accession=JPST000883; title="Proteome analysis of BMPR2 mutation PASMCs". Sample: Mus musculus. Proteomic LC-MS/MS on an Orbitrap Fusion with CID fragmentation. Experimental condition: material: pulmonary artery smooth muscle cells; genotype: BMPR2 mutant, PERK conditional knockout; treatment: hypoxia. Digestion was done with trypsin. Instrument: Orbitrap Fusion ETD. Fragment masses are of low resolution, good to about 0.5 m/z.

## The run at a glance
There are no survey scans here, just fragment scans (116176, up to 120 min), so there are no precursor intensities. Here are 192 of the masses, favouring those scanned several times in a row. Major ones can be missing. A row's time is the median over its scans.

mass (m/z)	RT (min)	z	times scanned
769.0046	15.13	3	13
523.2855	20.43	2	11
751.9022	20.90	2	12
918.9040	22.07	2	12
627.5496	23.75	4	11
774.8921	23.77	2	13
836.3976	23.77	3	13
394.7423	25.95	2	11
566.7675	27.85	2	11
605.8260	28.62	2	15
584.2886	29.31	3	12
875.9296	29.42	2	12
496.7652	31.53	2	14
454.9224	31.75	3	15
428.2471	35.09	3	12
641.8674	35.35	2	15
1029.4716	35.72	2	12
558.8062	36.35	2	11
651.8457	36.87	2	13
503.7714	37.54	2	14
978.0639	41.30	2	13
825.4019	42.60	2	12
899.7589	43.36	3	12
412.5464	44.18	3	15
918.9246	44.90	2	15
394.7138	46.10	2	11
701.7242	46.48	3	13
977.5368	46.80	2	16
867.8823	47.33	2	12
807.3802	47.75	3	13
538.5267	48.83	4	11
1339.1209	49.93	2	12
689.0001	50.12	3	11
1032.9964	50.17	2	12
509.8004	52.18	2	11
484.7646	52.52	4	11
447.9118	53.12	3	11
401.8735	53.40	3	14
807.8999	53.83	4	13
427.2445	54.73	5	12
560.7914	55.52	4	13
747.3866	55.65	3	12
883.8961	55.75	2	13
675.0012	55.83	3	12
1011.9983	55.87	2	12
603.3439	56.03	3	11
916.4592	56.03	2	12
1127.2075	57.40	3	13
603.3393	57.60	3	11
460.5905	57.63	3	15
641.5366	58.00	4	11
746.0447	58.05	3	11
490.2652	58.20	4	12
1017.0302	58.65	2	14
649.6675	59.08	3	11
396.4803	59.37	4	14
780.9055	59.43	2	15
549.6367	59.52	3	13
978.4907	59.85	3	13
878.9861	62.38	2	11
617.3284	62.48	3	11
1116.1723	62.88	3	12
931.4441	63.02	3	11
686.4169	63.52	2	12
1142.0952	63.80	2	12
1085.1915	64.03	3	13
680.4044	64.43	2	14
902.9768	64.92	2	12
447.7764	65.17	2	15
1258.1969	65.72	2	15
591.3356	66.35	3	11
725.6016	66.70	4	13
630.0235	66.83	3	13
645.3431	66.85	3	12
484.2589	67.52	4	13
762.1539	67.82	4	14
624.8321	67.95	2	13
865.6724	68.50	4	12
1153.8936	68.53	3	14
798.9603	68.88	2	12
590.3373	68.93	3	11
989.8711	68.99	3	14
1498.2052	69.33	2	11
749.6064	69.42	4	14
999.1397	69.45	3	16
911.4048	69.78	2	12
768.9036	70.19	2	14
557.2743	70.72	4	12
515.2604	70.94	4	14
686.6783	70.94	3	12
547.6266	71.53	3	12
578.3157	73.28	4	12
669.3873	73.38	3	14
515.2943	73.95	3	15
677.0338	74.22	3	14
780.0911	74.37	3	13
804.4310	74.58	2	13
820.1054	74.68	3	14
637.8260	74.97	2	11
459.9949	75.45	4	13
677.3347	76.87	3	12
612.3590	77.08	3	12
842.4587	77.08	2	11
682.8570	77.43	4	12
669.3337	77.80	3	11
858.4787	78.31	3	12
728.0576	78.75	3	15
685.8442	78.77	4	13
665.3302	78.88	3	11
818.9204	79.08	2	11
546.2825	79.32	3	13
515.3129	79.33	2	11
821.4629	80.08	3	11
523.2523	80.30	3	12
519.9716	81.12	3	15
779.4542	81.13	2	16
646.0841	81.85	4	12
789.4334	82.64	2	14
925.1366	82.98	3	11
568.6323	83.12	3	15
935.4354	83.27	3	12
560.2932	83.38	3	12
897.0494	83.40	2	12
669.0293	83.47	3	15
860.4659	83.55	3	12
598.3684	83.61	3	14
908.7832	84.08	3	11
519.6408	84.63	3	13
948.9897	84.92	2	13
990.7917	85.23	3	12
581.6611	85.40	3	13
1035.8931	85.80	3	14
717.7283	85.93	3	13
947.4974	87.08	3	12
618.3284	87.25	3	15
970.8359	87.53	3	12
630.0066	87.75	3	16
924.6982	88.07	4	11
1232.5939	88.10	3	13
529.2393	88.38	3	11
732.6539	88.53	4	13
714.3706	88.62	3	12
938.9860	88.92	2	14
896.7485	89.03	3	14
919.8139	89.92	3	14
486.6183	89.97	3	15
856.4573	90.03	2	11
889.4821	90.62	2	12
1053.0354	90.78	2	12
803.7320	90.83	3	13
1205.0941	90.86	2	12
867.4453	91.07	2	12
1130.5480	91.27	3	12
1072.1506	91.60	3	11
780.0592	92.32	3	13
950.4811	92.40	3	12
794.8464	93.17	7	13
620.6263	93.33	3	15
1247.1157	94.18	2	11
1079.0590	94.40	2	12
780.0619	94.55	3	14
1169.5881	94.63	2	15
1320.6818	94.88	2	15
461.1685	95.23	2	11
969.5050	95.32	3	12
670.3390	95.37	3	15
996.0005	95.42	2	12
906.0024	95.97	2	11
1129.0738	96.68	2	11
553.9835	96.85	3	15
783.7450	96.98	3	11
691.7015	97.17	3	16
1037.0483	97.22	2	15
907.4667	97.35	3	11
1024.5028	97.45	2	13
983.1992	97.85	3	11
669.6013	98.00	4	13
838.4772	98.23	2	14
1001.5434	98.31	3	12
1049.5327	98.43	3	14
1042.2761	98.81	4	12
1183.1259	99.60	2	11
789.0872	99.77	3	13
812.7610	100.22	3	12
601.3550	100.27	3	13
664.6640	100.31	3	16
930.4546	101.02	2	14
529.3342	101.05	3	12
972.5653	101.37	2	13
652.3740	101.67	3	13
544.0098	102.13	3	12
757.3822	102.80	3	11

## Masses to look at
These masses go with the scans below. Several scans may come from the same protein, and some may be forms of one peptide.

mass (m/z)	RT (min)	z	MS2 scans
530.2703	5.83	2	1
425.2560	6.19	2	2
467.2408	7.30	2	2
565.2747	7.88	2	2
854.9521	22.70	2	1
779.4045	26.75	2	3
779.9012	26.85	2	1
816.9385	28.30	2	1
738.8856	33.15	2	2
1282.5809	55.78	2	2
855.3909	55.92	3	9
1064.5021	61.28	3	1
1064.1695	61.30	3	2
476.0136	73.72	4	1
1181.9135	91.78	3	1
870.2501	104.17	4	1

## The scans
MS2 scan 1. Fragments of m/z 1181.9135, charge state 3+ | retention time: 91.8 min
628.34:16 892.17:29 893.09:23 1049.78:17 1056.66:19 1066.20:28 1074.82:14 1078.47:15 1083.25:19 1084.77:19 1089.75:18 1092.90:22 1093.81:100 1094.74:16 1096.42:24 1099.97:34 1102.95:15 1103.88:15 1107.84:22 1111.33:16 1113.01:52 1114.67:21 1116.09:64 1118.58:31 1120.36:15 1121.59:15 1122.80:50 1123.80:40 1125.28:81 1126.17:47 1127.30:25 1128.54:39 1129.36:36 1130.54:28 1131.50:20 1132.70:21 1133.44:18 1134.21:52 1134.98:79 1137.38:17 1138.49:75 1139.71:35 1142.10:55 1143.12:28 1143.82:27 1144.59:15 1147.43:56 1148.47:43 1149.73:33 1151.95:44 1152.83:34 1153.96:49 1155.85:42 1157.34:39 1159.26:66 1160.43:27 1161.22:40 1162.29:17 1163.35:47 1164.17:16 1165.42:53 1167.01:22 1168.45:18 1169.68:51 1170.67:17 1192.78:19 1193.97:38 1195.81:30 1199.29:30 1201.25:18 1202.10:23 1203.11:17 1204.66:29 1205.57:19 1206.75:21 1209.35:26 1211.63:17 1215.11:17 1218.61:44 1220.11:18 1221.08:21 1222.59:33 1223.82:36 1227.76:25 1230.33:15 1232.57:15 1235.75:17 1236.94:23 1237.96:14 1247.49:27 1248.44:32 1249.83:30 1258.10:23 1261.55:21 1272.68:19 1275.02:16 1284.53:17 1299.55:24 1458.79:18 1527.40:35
What each peak is: none
Proposed sequence: unidentified

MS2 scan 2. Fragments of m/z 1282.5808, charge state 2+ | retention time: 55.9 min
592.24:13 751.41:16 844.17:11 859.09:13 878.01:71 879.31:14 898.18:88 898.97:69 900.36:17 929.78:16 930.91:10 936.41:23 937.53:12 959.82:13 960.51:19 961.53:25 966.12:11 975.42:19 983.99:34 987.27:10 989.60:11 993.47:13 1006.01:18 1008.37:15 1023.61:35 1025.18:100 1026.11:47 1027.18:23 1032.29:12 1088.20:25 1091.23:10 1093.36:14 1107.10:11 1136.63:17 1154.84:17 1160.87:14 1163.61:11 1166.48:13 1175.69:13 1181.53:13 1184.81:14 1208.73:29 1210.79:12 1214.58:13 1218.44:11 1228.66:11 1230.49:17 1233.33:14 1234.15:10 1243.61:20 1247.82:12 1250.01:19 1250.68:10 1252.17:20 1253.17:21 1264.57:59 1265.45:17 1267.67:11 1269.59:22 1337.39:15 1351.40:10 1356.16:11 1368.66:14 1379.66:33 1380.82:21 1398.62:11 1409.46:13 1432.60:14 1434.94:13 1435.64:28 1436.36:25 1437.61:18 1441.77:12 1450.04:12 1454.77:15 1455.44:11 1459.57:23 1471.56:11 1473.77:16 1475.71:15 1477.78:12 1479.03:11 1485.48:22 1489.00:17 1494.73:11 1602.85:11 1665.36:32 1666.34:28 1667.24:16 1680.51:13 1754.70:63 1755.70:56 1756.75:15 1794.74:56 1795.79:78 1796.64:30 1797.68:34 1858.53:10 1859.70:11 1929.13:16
What each peak is:
- 751.41: y7
- 878.01: y16^2+
- 879.31: y8 or a8
- 936.41: y9
- 937.53: y9 M+1
- 983.99: y18^2+
- 1023.61: y10
- 1136.63: y21^2+
- 1250.68: y12
- 1379.66: y13
- 1380.82: y13 M+1
- 1409.46: b12-H2O
- 1494.73: y14
- 1754.70: y16
- 1755.70: y16 M+1
- 1795.79: b16-H2O
- 1796.64: b16-H2O M+1
Proposed sequence: EYTGFPDPYDELNSGKGEGVAYR, probability 0.99
From: Myoferlin (Myof, Q69ZN7)

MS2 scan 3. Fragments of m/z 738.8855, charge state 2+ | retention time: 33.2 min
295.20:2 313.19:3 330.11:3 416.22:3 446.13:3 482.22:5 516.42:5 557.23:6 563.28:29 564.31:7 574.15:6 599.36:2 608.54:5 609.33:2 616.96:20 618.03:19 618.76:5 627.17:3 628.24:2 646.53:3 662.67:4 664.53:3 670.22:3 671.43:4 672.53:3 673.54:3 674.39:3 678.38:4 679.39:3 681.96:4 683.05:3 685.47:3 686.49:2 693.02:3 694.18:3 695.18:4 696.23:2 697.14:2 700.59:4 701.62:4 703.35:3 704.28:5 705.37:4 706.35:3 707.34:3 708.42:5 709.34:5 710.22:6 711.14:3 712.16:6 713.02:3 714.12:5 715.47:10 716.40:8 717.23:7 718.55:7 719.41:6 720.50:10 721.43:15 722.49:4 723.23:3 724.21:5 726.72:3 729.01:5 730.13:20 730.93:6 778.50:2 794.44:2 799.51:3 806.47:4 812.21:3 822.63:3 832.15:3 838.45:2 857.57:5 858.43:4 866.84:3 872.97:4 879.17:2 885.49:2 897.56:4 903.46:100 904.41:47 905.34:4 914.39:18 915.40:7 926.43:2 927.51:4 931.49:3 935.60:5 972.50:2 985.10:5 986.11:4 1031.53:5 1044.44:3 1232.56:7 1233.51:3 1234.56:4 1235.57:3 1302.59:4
What each peak is:
- 416.22: y3
- 446.13: b4
- 557.23: b5-NH3
- 563.28: y4
- 564.31: y4 M+1
- 616.96: y10^2+
- 678.38: y5
- 730.13: parent-H2O^2+
- 806.47: y6
- 885.49: y7-H2O
- 903.46: y7
- 904.41: y7 M+1
- 914.39: b8
- 915.40: b8 M+1
- 1031.53: y8
- 1044.44: b9-NH3
- 1232.56: y10
- 1233.51: y10 M+1
- 1302.59: b11
Proposed sequence: MLSNKPQDFQIR, probability 0.99
From: Myoferlin (Myof, Q69ZN7)

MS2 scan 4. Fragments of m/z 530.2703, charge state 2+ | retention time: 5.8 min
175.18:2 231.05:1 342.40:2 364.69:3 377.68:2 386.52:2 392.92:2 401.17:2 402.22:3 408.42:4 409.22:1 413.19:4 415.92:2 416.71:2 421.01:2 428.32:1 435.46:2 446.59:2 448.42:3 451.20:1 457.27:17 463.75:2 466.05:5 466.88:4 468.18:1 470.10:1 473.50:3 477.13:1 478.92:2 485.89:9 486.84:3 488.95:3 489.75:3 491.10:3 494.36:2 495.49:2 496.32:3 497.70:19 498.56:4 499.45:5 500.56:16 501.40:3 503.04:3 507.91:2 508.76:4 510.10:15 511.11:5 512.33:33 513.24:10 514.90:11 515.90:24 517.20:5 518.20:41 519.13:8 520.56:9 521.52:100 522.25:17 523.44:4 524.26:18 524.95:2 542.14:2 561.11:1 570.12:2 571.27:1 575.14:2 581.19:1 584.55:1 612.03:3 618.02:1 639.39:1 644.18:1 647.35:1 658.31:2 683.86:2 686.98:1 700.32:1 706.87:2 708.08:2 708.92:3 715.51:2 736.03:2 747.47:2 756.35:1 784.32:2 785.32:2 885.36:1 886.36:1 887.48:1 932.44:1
What each peak is:
- 175.18: y1
- 413.19: y3
- 457.27: y7-H2O^2+
- 518.20: b4
- 519.13: b4 M+1
- 521.52: parent-H2O^2+
- 522.25: parent-NH3^2+
- 524.26: y4-H2O
- 542.14: y4
Proposed sequence: QFNKEHTR, probability 0.90
From: Serpin B6 (Serpinb6, Q60854)

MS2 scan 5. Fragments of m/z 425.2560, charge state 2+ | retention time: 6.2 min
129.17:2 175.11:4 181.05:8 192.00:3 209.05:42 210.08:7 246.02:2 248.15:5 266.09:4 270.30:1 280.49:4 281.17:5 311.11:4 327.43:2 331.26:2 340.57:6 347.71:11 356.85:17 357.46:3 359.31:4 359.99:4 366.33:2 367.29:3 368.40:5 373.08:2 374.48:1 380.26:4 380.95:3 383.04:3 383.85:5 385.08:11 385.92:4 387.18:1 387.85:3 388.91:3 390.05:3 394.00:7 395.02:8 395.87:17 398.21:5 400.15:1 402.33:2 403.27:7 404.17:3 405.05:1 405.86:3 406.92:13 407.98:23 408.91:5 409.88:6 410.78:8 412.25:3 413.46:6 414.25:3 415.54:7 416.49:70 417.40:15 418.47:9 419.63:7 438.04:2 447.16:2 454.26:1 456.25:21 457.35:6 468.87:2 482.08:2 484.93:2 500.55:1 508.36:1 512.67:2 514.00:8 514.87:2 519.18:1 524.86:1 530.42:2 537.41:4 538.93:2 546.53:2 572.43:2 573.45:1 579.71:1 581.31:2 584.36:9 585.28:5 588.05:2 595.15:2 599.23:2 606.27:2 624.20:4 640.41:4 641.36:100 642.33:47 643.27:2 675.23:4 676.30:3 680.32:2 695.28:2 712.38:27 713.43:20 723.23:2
What each peak is:
- 175.11: y1
- 181.05: a2
- 209.05: b2
- 248.15: b3-H2O
- 266.09: b3
- 356.85: y7^2+
- 385.08: y3
- 385.92: y3 M+1
- 416.49: parent-H2O^2+
- 456.25: y4
- 457.35: y4 M+1
- 584.36: y5
- 641.36: y6
- 642.33: y6 M+1
- 712.38: y7
Proposed sequence: HAGKAPLR, probability 0.99
From: Filamin-A (Flna, Q8BTM8)

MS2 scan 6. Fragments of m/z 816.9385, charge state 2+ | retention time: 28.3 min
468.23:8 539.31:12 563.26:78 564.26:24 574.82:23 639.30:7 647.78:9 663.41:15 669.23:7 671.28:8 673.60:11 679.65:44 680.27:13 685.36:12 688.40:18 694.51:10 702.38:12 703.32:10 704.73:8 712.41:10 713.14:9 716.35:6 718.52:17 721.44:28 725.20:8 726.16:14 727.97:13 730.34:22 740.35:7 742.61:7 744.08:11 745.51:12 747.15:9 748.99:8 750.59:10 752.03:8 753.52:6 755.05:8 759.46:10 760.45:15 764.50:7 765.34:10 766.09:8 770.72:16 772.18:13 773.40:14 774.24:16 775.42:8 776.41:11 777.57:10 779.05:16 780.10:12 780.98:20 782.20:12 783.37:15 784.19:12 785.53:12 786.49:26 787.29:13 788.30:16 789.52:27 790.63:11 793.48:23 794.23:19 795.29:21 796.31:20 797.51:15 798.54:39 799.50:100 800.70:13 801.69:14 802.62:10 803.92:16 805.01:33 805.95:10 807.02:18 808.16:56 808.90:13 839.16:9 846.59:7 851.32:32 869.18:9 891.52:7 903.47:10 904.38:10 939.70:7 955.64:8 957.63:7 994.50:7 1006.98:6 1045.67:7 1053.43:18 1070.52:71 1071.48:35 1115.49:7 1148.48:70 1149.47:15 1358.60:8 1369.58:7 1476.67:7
Against scan 3, this peptide measures about 156.11 Da heavier. Recurring here: scan 3's y4 and y7. Shifted by that mass: that scan's b8 to 1070.52 (b9 here).
What each peak is:
- 563.26: y4
- 564.26: y4 M+1
- 673.60: y11^2+ or b11^2+
- 712.41: b6-H2O
- 730.34: b6
- 808.16: parent-H2O^2+
- 903.47: y7
- 955.64: b8
- 1053.43: b9-NH3
- 1070.52: b9
- 1071.48: b9 M+1
- 1476.67: y12
Proposed sequence: RMLSNKPQDFQIR, probability 0.90
From: Myoferlin (Myof, Q69ZN7)

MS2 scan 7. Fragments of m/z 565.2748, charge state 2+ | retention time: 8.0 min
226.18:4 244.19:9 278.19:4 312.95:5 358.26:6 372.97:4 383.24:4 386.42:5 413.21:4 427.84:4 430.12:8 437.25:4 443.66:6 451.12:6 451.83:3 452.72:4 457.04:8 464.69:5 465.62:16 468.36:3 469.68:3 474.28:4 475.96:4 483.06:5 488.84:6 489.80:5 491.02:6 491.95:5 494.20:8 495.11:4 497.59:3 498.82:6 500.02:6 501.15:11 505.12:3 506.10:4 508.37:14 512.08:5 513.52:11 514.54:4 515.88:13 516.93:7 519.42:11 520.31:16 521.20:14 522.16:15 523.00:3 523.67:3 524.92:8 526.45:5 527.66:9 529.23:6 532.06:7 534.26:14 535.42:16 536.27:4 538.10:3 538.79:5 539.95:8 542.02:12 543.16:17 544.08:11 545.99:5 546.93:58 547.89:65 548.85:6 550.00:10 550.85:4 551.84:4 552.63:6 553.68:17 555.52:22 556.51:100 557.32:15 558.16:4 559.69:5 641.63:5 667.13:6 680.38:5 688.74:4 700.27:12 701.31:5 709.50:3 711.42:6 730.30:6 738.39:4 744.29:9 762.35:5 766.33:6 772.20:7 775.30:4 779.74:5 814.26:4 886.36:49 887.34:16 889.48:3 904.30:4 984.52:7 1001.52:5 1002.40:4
What each peak is:
- 226.18: y2-H2O
- 244.19: y2
- 358.26: y3
- 413.21: b4-NH3
- 430.12: b4
- 556.51: parent-H2O^2+
- 700.27: y6
- 701.31: y6 M+1
- 744.29: a7
- 886.36: b8
- 887.34: b8 M+1
Proposed sequence: GRSEPNMNPK, probability 0.99
From: Myoferlin (Myof, Q69ZN7)

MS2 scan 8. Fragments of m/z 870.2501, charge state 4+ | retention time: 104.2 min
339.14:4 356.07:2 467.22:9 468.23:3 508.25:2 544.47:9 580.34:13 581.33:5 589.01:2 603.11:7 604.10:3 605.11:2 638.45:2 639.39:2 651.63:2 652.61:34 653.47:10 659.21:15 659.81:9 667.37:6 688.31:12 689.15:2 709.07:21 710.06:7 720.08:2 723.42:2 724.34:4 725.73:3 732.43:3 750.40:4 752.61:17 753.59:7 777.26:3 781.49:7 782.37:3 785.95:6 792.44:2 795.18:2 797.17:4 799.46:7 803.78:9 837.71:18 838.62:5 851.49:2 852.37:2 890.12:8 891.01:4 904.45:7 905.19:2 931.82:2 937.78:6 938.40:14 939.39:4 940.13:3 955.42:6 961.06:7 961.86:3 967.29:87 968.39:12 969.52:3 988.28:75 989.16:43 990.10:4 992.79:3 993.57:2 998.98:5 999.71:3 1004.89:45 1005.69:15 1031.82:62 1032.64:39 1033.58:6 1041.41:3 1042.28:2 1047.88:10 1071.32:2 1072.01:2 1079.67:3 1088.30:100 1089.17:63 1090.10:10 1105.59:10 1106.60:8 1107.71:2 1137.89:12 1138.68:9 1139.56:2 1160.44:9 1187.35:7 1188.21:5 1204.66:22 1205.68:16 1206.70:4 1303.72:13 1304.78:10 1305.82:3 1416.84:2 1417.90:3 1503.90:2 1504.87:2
What each peak is:
- 339.14: b2
- 467.22: b3
- 468.23: b3 M+1
- 580.34: b4
- 581.33: b4 M+1
- 652.61: b11^2+
- 659.21: y15^3+
- 667.37: b5
- 688.31: y16^3+
- 709.07: b12^2+
- 750.40: b6-H2O
- 752.61: b13^2+
- 837.71: y20^3+
- 967.29: y24^3+
- 988.28: y15^2+
- 1004.89: y25^3+
- 1031.82: y16^2+
- 1088.30: y17^2+
- 1105.59: b9
- 1106.60: b9 M+1
- 1137.89: y18^2+
- 1187.35: y19^2+
- 1204.66: b10
- 1205.68: b10 M+1
- 1303.72: b11
- 1304.78: b11 M+1
- 1416.84: b12
- 1503.90: b13
- 1504.87: b13 M+1
Proposed sequence: (+210.20)-GAQLSTLSHVVLSPVWFIYSLFMKLFQR, probability 0.85
From: NADH-cytochrome b5 reductase 3 (Cyb5r3, Q9DCN2)

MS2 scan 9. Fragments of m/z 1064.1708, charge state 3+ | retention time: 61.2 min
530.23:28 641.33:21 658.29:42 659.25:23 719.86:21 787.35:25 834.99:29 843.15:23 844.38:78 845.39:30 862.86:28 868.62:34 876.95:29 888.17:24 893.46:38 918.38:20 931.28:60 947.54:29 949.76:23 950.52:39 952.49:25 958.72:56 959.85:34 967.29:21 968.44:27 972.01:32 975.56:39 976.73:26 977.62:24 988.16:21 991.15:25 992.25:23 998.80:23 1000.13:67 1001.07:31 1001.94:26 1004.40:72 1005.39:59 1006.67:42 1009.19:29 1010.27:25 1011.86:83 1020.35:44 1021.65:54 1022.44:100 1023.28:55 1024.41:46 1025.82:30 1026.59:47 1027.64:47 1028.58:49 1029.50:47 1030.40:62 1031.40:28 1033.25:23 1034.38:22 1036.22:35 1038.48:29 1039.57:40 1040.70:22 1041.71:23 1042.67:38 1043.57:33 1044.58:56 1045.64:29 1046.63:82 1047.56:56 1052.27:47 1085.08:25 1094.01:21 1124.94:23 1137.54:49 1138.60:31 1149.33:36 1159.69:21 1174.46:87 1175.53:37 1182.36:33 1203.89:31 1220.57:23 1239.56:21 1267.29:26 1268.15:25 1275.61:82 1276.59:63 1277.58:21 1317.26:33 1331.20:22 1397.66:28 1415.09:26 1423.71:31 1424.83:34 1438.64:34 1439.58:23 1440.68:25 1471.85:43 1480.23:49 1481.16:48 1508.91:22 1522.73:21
What each peak is:
- 530.23: y5
- 641.33: y6-NH3
- 658.29: y6
- 659.25: y6 M+1
- 719.86: y13^2+
- 787.35: y7
- 844.38: y8
- 845.39: y8 M+1
- 862.86: y16^2+
- 876.95: b17^2+
- 893.46: b9
- 1004.40: y9
- 1005.39: y9 M+1
- 1009.19: b19^2+
- 1027.64: y19^2+
- 1085.08: b21-H2O^2+
- 1094.01: b21^2+
- 1137.54: b11
- 1138.60: b11 M+1
- 1174.46: y11
- 1175.53: y11 M+1
- 1220.57: b12-H2O
- 1267.29: b24^2+
- 1275.61: y12
- 1276.59: y12 M+1
- 1331.20: b25^2+
- 1423.71: b27^2+
- 1438.64: y13
- 1439.58: y13 M+1
- 1480.23: b28^2+
- 1508.91: b29^2+
Proposed sequence: VASGNDHLVMLTNDGDLYTLGC(+57.02)GEQGQLGR, probability 0.99
From: Regulator of chromosome condensation (Rcc1, Q8VE37)

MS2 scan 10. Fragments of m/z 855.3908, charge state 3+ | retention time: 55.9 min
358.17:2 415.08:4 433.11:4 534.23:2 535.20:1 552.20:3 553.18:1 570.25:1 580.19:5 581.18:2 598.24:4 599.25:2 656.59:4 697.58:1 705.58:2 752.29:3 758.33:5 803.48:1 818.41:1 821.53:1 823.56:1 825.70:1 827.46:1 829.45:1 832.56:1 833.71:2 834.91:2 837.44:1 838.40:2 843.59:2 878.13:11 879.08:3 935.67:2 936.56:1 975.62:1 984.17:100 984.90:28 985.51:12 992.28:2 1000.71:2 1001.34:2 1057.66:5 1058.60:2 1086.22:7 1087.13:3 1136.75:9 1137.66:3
The same neutral mass as scan 2, in a different charge state and at about the same time. The peaks in common include scan 2's y16^2+, y18^2+ and y21^2+.
What each peak is:
- 433.11: b4-H2O
- 580.19: b5-H2O
- 581.18: b5-H2O M+1
- 598.24: b5
- 599.25: b5 M+1
- 656.59: y18^3+
- 758.33: y21^3+
- 843.59: b15^2+
- 878.13: y16^2+
- 935.67: y17^2+
- 984.17: y18^2+
- 1057.66: y19^2+
- 1086.22: y20^2+
- 1136.75: y21^2+
Proposed sequence: EYTGFPDPYDELNSGKGEGVAYR, probability 0.99
From: Myoferlin (Myof, Q69ZN7)

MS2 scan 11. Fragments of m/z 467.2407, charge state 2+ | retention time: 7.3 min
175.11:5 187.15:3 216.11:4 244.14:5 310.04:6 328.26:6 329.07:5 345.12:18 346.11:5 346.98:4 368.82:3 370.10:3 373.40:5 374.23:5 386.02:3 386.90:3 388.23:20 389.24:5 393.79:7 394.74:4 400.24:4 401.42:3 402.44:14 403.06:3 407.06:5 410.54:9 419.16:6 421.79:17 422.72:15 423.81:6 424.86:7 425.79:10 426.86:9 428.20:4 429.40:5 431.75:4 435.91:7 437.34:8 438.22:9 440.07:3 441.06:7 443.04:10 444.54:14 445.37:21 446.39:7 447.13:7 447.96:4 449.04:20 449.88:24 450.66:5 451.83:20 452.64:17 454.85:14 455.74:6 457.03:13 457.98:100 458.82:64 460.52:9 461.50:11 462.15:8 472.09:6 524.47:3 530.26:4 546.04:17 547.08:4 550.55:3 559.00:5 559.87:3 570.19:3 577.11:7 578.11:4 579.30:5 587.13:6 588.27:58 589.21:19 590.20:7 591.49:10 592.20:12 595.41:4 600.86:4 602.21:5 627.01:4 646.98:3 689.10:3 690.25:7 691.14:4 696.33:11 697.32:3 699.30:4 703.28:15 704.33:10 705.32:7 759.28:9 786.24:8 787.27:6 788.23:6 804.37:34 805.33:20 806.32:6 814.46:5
What each peak is:
- 244.14: y2
- 345.12: b3 or y3
- 457.98: parent-H2O^2+
- 690.25: b6
- 691.14: b6 M+1
- 759.28: a7
- 804.37: y7
- 805.33: y7 M+1
Proposed sequence: EQSMLTPK, probability 0.50
From: Zinc finger protein 407 (Zfp407, G3UVV3), if the peptide is right

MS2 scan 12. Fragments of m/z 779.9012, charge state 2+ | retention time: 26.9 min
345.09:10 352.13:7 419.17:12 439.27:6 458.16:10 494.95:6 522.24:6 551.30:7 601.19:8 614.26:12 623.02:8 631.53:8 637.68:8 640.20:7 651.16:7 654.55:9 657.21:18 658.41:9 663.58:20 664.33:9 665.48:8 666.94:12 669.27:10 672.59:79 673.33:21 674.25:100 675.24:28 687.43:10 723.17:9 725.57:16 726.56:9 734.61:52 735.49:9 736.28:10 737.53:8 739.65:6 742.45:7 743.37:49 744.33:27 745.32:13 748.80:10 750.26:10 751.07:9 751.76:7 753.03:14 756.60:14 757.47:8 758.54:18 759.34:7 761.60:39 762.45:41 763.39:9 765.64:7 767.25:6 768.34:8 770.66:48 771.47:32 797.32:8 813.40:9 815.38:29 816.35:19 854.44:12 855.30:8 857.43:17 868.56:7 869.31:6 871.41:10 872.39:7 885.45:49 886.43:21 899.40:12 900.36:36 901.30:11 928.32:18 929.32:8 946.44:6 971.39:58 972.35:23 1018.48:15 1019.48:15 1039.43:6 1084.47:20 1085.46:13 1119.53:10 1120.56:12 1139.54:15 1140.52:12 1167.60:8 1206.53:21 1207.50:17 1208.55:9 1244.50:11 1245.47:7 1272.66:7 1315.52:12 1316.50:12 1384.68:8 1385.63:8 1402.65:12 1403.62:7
What each peak is:
- 352.13: b3
- 419.17: y4
- 439.27: b4
- 522.24: b5-H2O
- 669.27: b6-H2O
- 672.59: y12^2+
- 687.43: b6
- 743.37: y7
- 744.33: y7 M+1
- 770.66: parent-H2O^2+
- 797.32: b7-H2O
- 815.38: b7
- 816.35: b7 M+1
- 854.44: y8-NH3
- 855.30: y8-NH3 M+1
- 871.41: y8
- 872.39: y8 M+1
- 1018.48: y9
- 1119.53: y10
- 1139.54: b10
- 1140.52: b10 M+1
- 1206.53: y11
- 1207.50: y11 M+1
Proposed sequence: TLHSTFQPNISQGK at M+1, probability 0.50; TLHSTFQ(+0.98)PNISQGK, probability 0.20; TLHSTFQPN(+0.98)ISQGK, probability 0.15
From: Myoferlin (Myof, Q69ZN7)

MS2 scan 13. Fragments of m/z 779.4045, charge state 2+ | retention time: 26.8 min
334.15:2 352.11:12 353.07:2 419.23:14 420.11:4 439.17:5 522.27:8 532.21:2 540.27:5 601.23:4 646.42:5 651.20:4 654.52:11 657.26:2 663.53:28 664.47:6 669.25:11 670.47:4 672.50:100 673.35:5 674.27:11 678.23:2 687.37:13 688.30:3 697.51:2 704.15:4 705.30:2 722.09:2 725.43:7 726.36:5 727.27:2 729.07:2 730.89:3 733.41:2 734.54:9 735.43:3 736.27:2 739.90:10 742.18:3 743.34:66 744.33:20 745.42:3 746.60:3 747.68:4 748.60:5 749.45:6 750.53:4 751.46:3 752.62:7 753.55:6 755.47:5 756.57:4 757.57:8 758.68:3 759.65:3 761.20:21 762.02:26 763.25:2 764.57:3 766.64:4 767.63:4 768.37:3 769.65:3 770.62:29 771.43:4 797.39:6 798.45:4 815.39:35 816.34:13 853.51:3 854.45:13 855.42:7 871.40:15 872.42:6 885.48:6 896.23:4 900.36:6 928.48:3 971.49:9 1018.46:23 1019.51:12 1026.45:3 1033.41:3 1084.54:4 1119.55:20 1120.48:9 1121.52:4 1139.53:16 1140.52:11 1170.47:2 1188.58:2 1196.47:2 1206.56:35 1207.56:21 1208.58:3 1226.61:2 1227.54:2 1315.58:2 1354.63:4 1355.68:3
What each peak is:
- 334.15: b3-H2O
- 352.11: b3
- 353.07: b3 M+1
- 419.23: y4
- 420.11: y4 M+1
- 439.17: b4
- 522.27: b5-H2O
- 532.21: y5
- 540.27: b5
- 646.42: y6
- 663.53: y12-H2O^2+
- 669.25: b6-H2O
- 672.50: y12^2+
- 687.37: b6
- 688.30: b6 M+1
- 725.43: y7-H2O
- 743.34: y7
- 744.33: y7 M+1
- 770.62: parent-H2O^2+
- 797.39: b7-H2O
- 815.39: b7
- 816.34: b7 M+1
- 854.45: y8-NH3
- 855.42: y8-NH3 M+1
- 871.40: y8
- 872.42: y8 M+1
- 1018.46: y9
- 1019.51: y9 M+1
- 1026.45: b9
- 1119.55: y10
- 1120.48: y10 M+1
- 1139.53: b10
- 1140.52: b10 M+1
- 1188.58: y11-H2O
- 1206.56: y11
- 1207.56: y11 M+1
- 1226.61: b11
- 1227.54: b11 M+1
- 1354.63: b12
- 1355.68: b12 M+1
Proposed sequence: TLHSTFQPNISQGK, probability 0.99
From: Myoferlin (Myof, Q69ZN7)

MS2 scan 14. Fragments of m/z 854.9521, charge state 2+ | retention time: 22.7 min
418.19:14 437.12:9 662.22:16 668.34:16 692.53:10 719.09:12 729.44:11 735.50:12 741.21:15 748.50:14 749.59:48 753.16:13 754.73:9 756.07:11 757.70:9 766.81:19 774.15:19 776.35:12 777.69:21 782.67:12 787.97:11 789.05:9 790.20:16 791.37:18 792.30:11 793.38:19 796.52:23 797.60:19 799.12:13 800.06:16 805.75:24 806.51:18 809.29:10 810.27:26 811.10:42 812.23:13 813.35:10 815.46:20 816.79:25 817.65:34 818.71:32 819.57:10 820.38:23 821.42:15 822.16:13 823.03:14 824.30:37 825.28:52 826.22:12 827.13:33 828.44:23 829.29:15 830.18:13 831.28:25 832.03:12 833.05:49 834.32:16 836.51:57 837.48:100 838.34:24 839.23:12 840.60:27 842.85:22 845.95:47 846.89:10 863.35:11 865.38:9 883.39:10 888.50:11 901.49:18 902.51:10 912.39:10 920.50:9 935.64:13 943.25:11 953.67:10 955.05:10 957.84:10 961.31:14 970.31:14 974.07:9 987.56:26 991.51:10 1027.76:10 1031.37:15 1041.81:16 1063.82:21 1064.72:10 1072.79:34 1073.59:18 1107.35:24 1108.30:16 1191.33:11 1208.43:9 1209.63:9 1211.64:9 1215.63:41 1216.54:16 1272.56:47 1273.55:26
What each peak is:
- 437.12: b5
- 735.50: b9
- 749.59: y15^2+
- 836.51: b10
- 845.95: parent-H2O^2+
- 935.64: b11
- 1031.37: y10
- 1215.63: y12
- 1216.54: y12 M+1
- 1272.56: y13
- 1273.55: y13 M+1
Proposed sequence: GPGPKGPSGTVSEAQLAR, probability 0.99
From: Myoferlin (Myof, Q69ZN7)

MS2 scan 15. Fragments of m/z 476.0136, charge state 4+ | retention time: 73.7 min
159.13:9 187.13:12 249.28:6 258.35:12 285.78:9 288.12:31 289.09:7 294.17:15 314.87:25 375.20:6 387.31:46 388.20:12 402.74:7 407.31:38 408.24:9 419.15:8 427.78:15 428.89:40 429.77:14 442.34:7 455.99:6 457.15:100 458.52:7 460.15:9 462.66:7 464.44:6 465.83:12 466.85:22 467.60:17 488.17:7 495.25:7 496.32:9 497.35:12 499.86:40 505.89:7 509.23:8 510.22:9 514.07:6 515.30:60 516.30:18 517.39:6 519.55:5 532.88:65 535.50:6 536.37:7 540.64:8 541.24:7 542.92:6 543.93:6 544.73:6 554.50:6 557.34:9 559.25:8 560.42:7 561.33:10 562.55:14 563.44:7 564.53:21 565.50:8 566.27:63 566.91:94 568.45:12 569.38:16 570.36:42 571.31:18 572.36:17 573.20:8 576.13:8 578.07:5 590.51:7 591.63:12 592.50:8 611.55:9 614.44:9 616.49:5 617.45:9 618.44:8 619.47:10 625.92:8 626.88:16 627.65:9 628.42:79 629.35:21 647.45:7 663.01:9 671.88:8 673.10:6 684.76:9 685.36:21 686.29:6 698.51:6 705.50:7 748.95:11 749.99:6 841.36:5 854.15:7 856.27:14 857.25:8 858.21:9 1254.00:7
What each peak is:
- 159.13: a2
- 187.13: b2
- 258.35: y4^2+
- 288.12: y2
- 314.87: y5^2+
- 375.20: b4
- 387.31: y3
- 388.20: y3 M+1
- 407.31: b10-H2O^2+
- 428.89: y7^2+
- 488.17: b5
- 497.35: y4-H2O
- 515.30: y4
- 516.30: y4 M+1
- 541.24: b6-H2O
- 559.25: b6
- 564.53: y10^2+
- 616.49: b7
- 628.42: y5
- 629.35: y5 M+1
- 671.88: y13^2+
- 748.95: b16-H2O^2+
- 856.27: y7
- 857.25: y7 M+1
- 858.21: y17^2+
Proposed sequence: SVGMIAGGTGITPMLQVIR, probability 0.99
From: NADH-cytochrome b5 reductase 3 (Cyb5r3, Q9DCN2)

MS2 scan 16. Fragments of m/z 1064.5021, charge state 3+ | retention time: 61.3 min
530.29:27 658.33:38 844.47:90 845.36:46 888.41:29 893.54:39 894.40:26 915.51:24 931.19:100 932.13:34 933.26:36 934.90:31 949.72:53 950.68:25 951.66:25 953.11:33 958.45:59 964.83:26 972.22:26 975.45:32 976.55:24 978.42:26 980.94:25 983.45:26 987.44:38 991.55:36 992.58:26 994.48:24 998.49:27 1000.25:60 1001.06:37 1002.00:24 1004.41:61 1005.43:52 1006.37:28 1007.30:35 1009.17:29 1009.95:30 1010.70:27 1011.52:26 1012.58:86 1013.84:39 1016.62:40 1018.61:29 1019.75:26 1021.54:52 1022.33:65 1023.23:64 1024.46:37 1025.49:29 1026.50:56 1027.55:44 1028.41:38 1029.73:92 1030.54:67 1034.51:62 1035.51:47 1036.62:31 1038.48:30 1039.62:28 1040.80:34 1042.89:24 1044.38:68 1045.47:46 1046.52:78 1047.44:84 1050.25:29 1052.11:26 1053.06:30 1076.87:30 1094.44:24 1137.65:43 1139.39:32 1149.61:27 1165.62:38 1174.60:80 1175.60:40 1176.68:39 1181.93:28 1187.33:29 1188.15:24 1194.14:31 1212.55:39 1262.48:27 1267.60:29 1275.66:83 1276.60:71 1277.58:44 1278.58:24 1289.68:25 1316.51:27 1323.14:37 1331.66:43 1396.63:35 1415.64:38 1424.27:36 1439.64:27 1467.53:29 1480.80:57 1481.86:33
What each peak is:
- 530.29: y5
- 658.33: y6
- 844.47: y8
- 845.36: y8 M+1
- 893.54: b9
- 894.40: b9 M+1
- 958.45: b18^2+
- 1004.41: y9
- 1009.17: b19^2+
- 1018.61: y19-H2O^2+
- 1094.44: b21^2+
- 1137.65: b11
- 1149.61: y21^2+
- 1174.60: y11
- 1175.60: y11 M+1
- 1275.66: y12
- 1276.60: y12 M+1
- 1467.53: y27^2+ or b14
Proposed sequence: VASGNDHLVMLTNDGDLYTLGC(+57.02)GEQGQLGR at M+1, probability 0.80; VASGN(+0.98)DHLVMLTNDGDLYTLGC(+57.02)GEQGQLGR, probability 0.05
From: Regulator of chromosome condensation (Rcc1, Q8VE37)

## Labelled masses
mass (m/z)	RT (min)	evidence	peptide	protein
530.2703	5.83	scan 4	QFNKEHTR	Serpinb6
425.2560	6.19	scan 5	HAGKAPLR	Flna
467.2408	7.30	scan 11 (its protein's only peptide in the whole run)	EQSMLTPK (only a guess)	Zfp407, if the peptide is right (rests on one peptide)
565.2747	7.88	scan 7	GRSEPNMNPK	Myof
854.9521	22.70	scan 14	GPGPKGPSGTVSEAQLAR	Myof
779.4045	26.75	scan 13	TLHSTFQPNISQGK	Myof
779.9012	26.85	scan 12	TLHSTFQPNISQGK at M+1 (modification uncertain)	Myof
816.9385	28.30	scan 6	RMLSNKPQDFQIR	Myof
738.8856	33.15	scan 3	MLSNKPQDFQIR	Myof
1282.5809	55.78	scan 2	EYTGFPDPYDELNSGKGEGVAYR	Myof
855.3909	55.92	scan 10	EYTGFPDPYDELNSGKGEGVAYR	Myof
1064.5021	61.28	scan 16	VASGNDHLVMLTNDGDLYTLGC(+57.02)GEQGQLGR at M+1 (modification uncertain)	Rcc1
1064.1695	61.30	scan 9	VASGNDHLVMLTNDGDLYTLGC(+57.02)GEQGQLGR	Rcc1
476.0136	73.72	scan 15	SVGMIAGGTGITPMLQVIR	Cyb5r3
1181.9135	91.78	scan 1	no label	-
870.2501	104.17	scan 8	(+210.20)-GAQLSTLSHVVLSPVWFIYSLFMKLFQR	Cyb5r3

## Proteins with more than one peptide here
- Scans 2, 3, 6, 7, 10, 12, 13 and 14: 6 peptides of Myoferlin (Myof, Q69ZN7). These scans cover residues 163-180, 190-202, 499-521, 1733-1746 and 1973-1982 of its 2048 residues.
- Scans 8 and 15: 2 peptides of NADH-cytochrome b5 reductase 3 (Cyb5r3, Q9DCN2). These scans cover residues 2-29 and 174-192 of its 301 residues.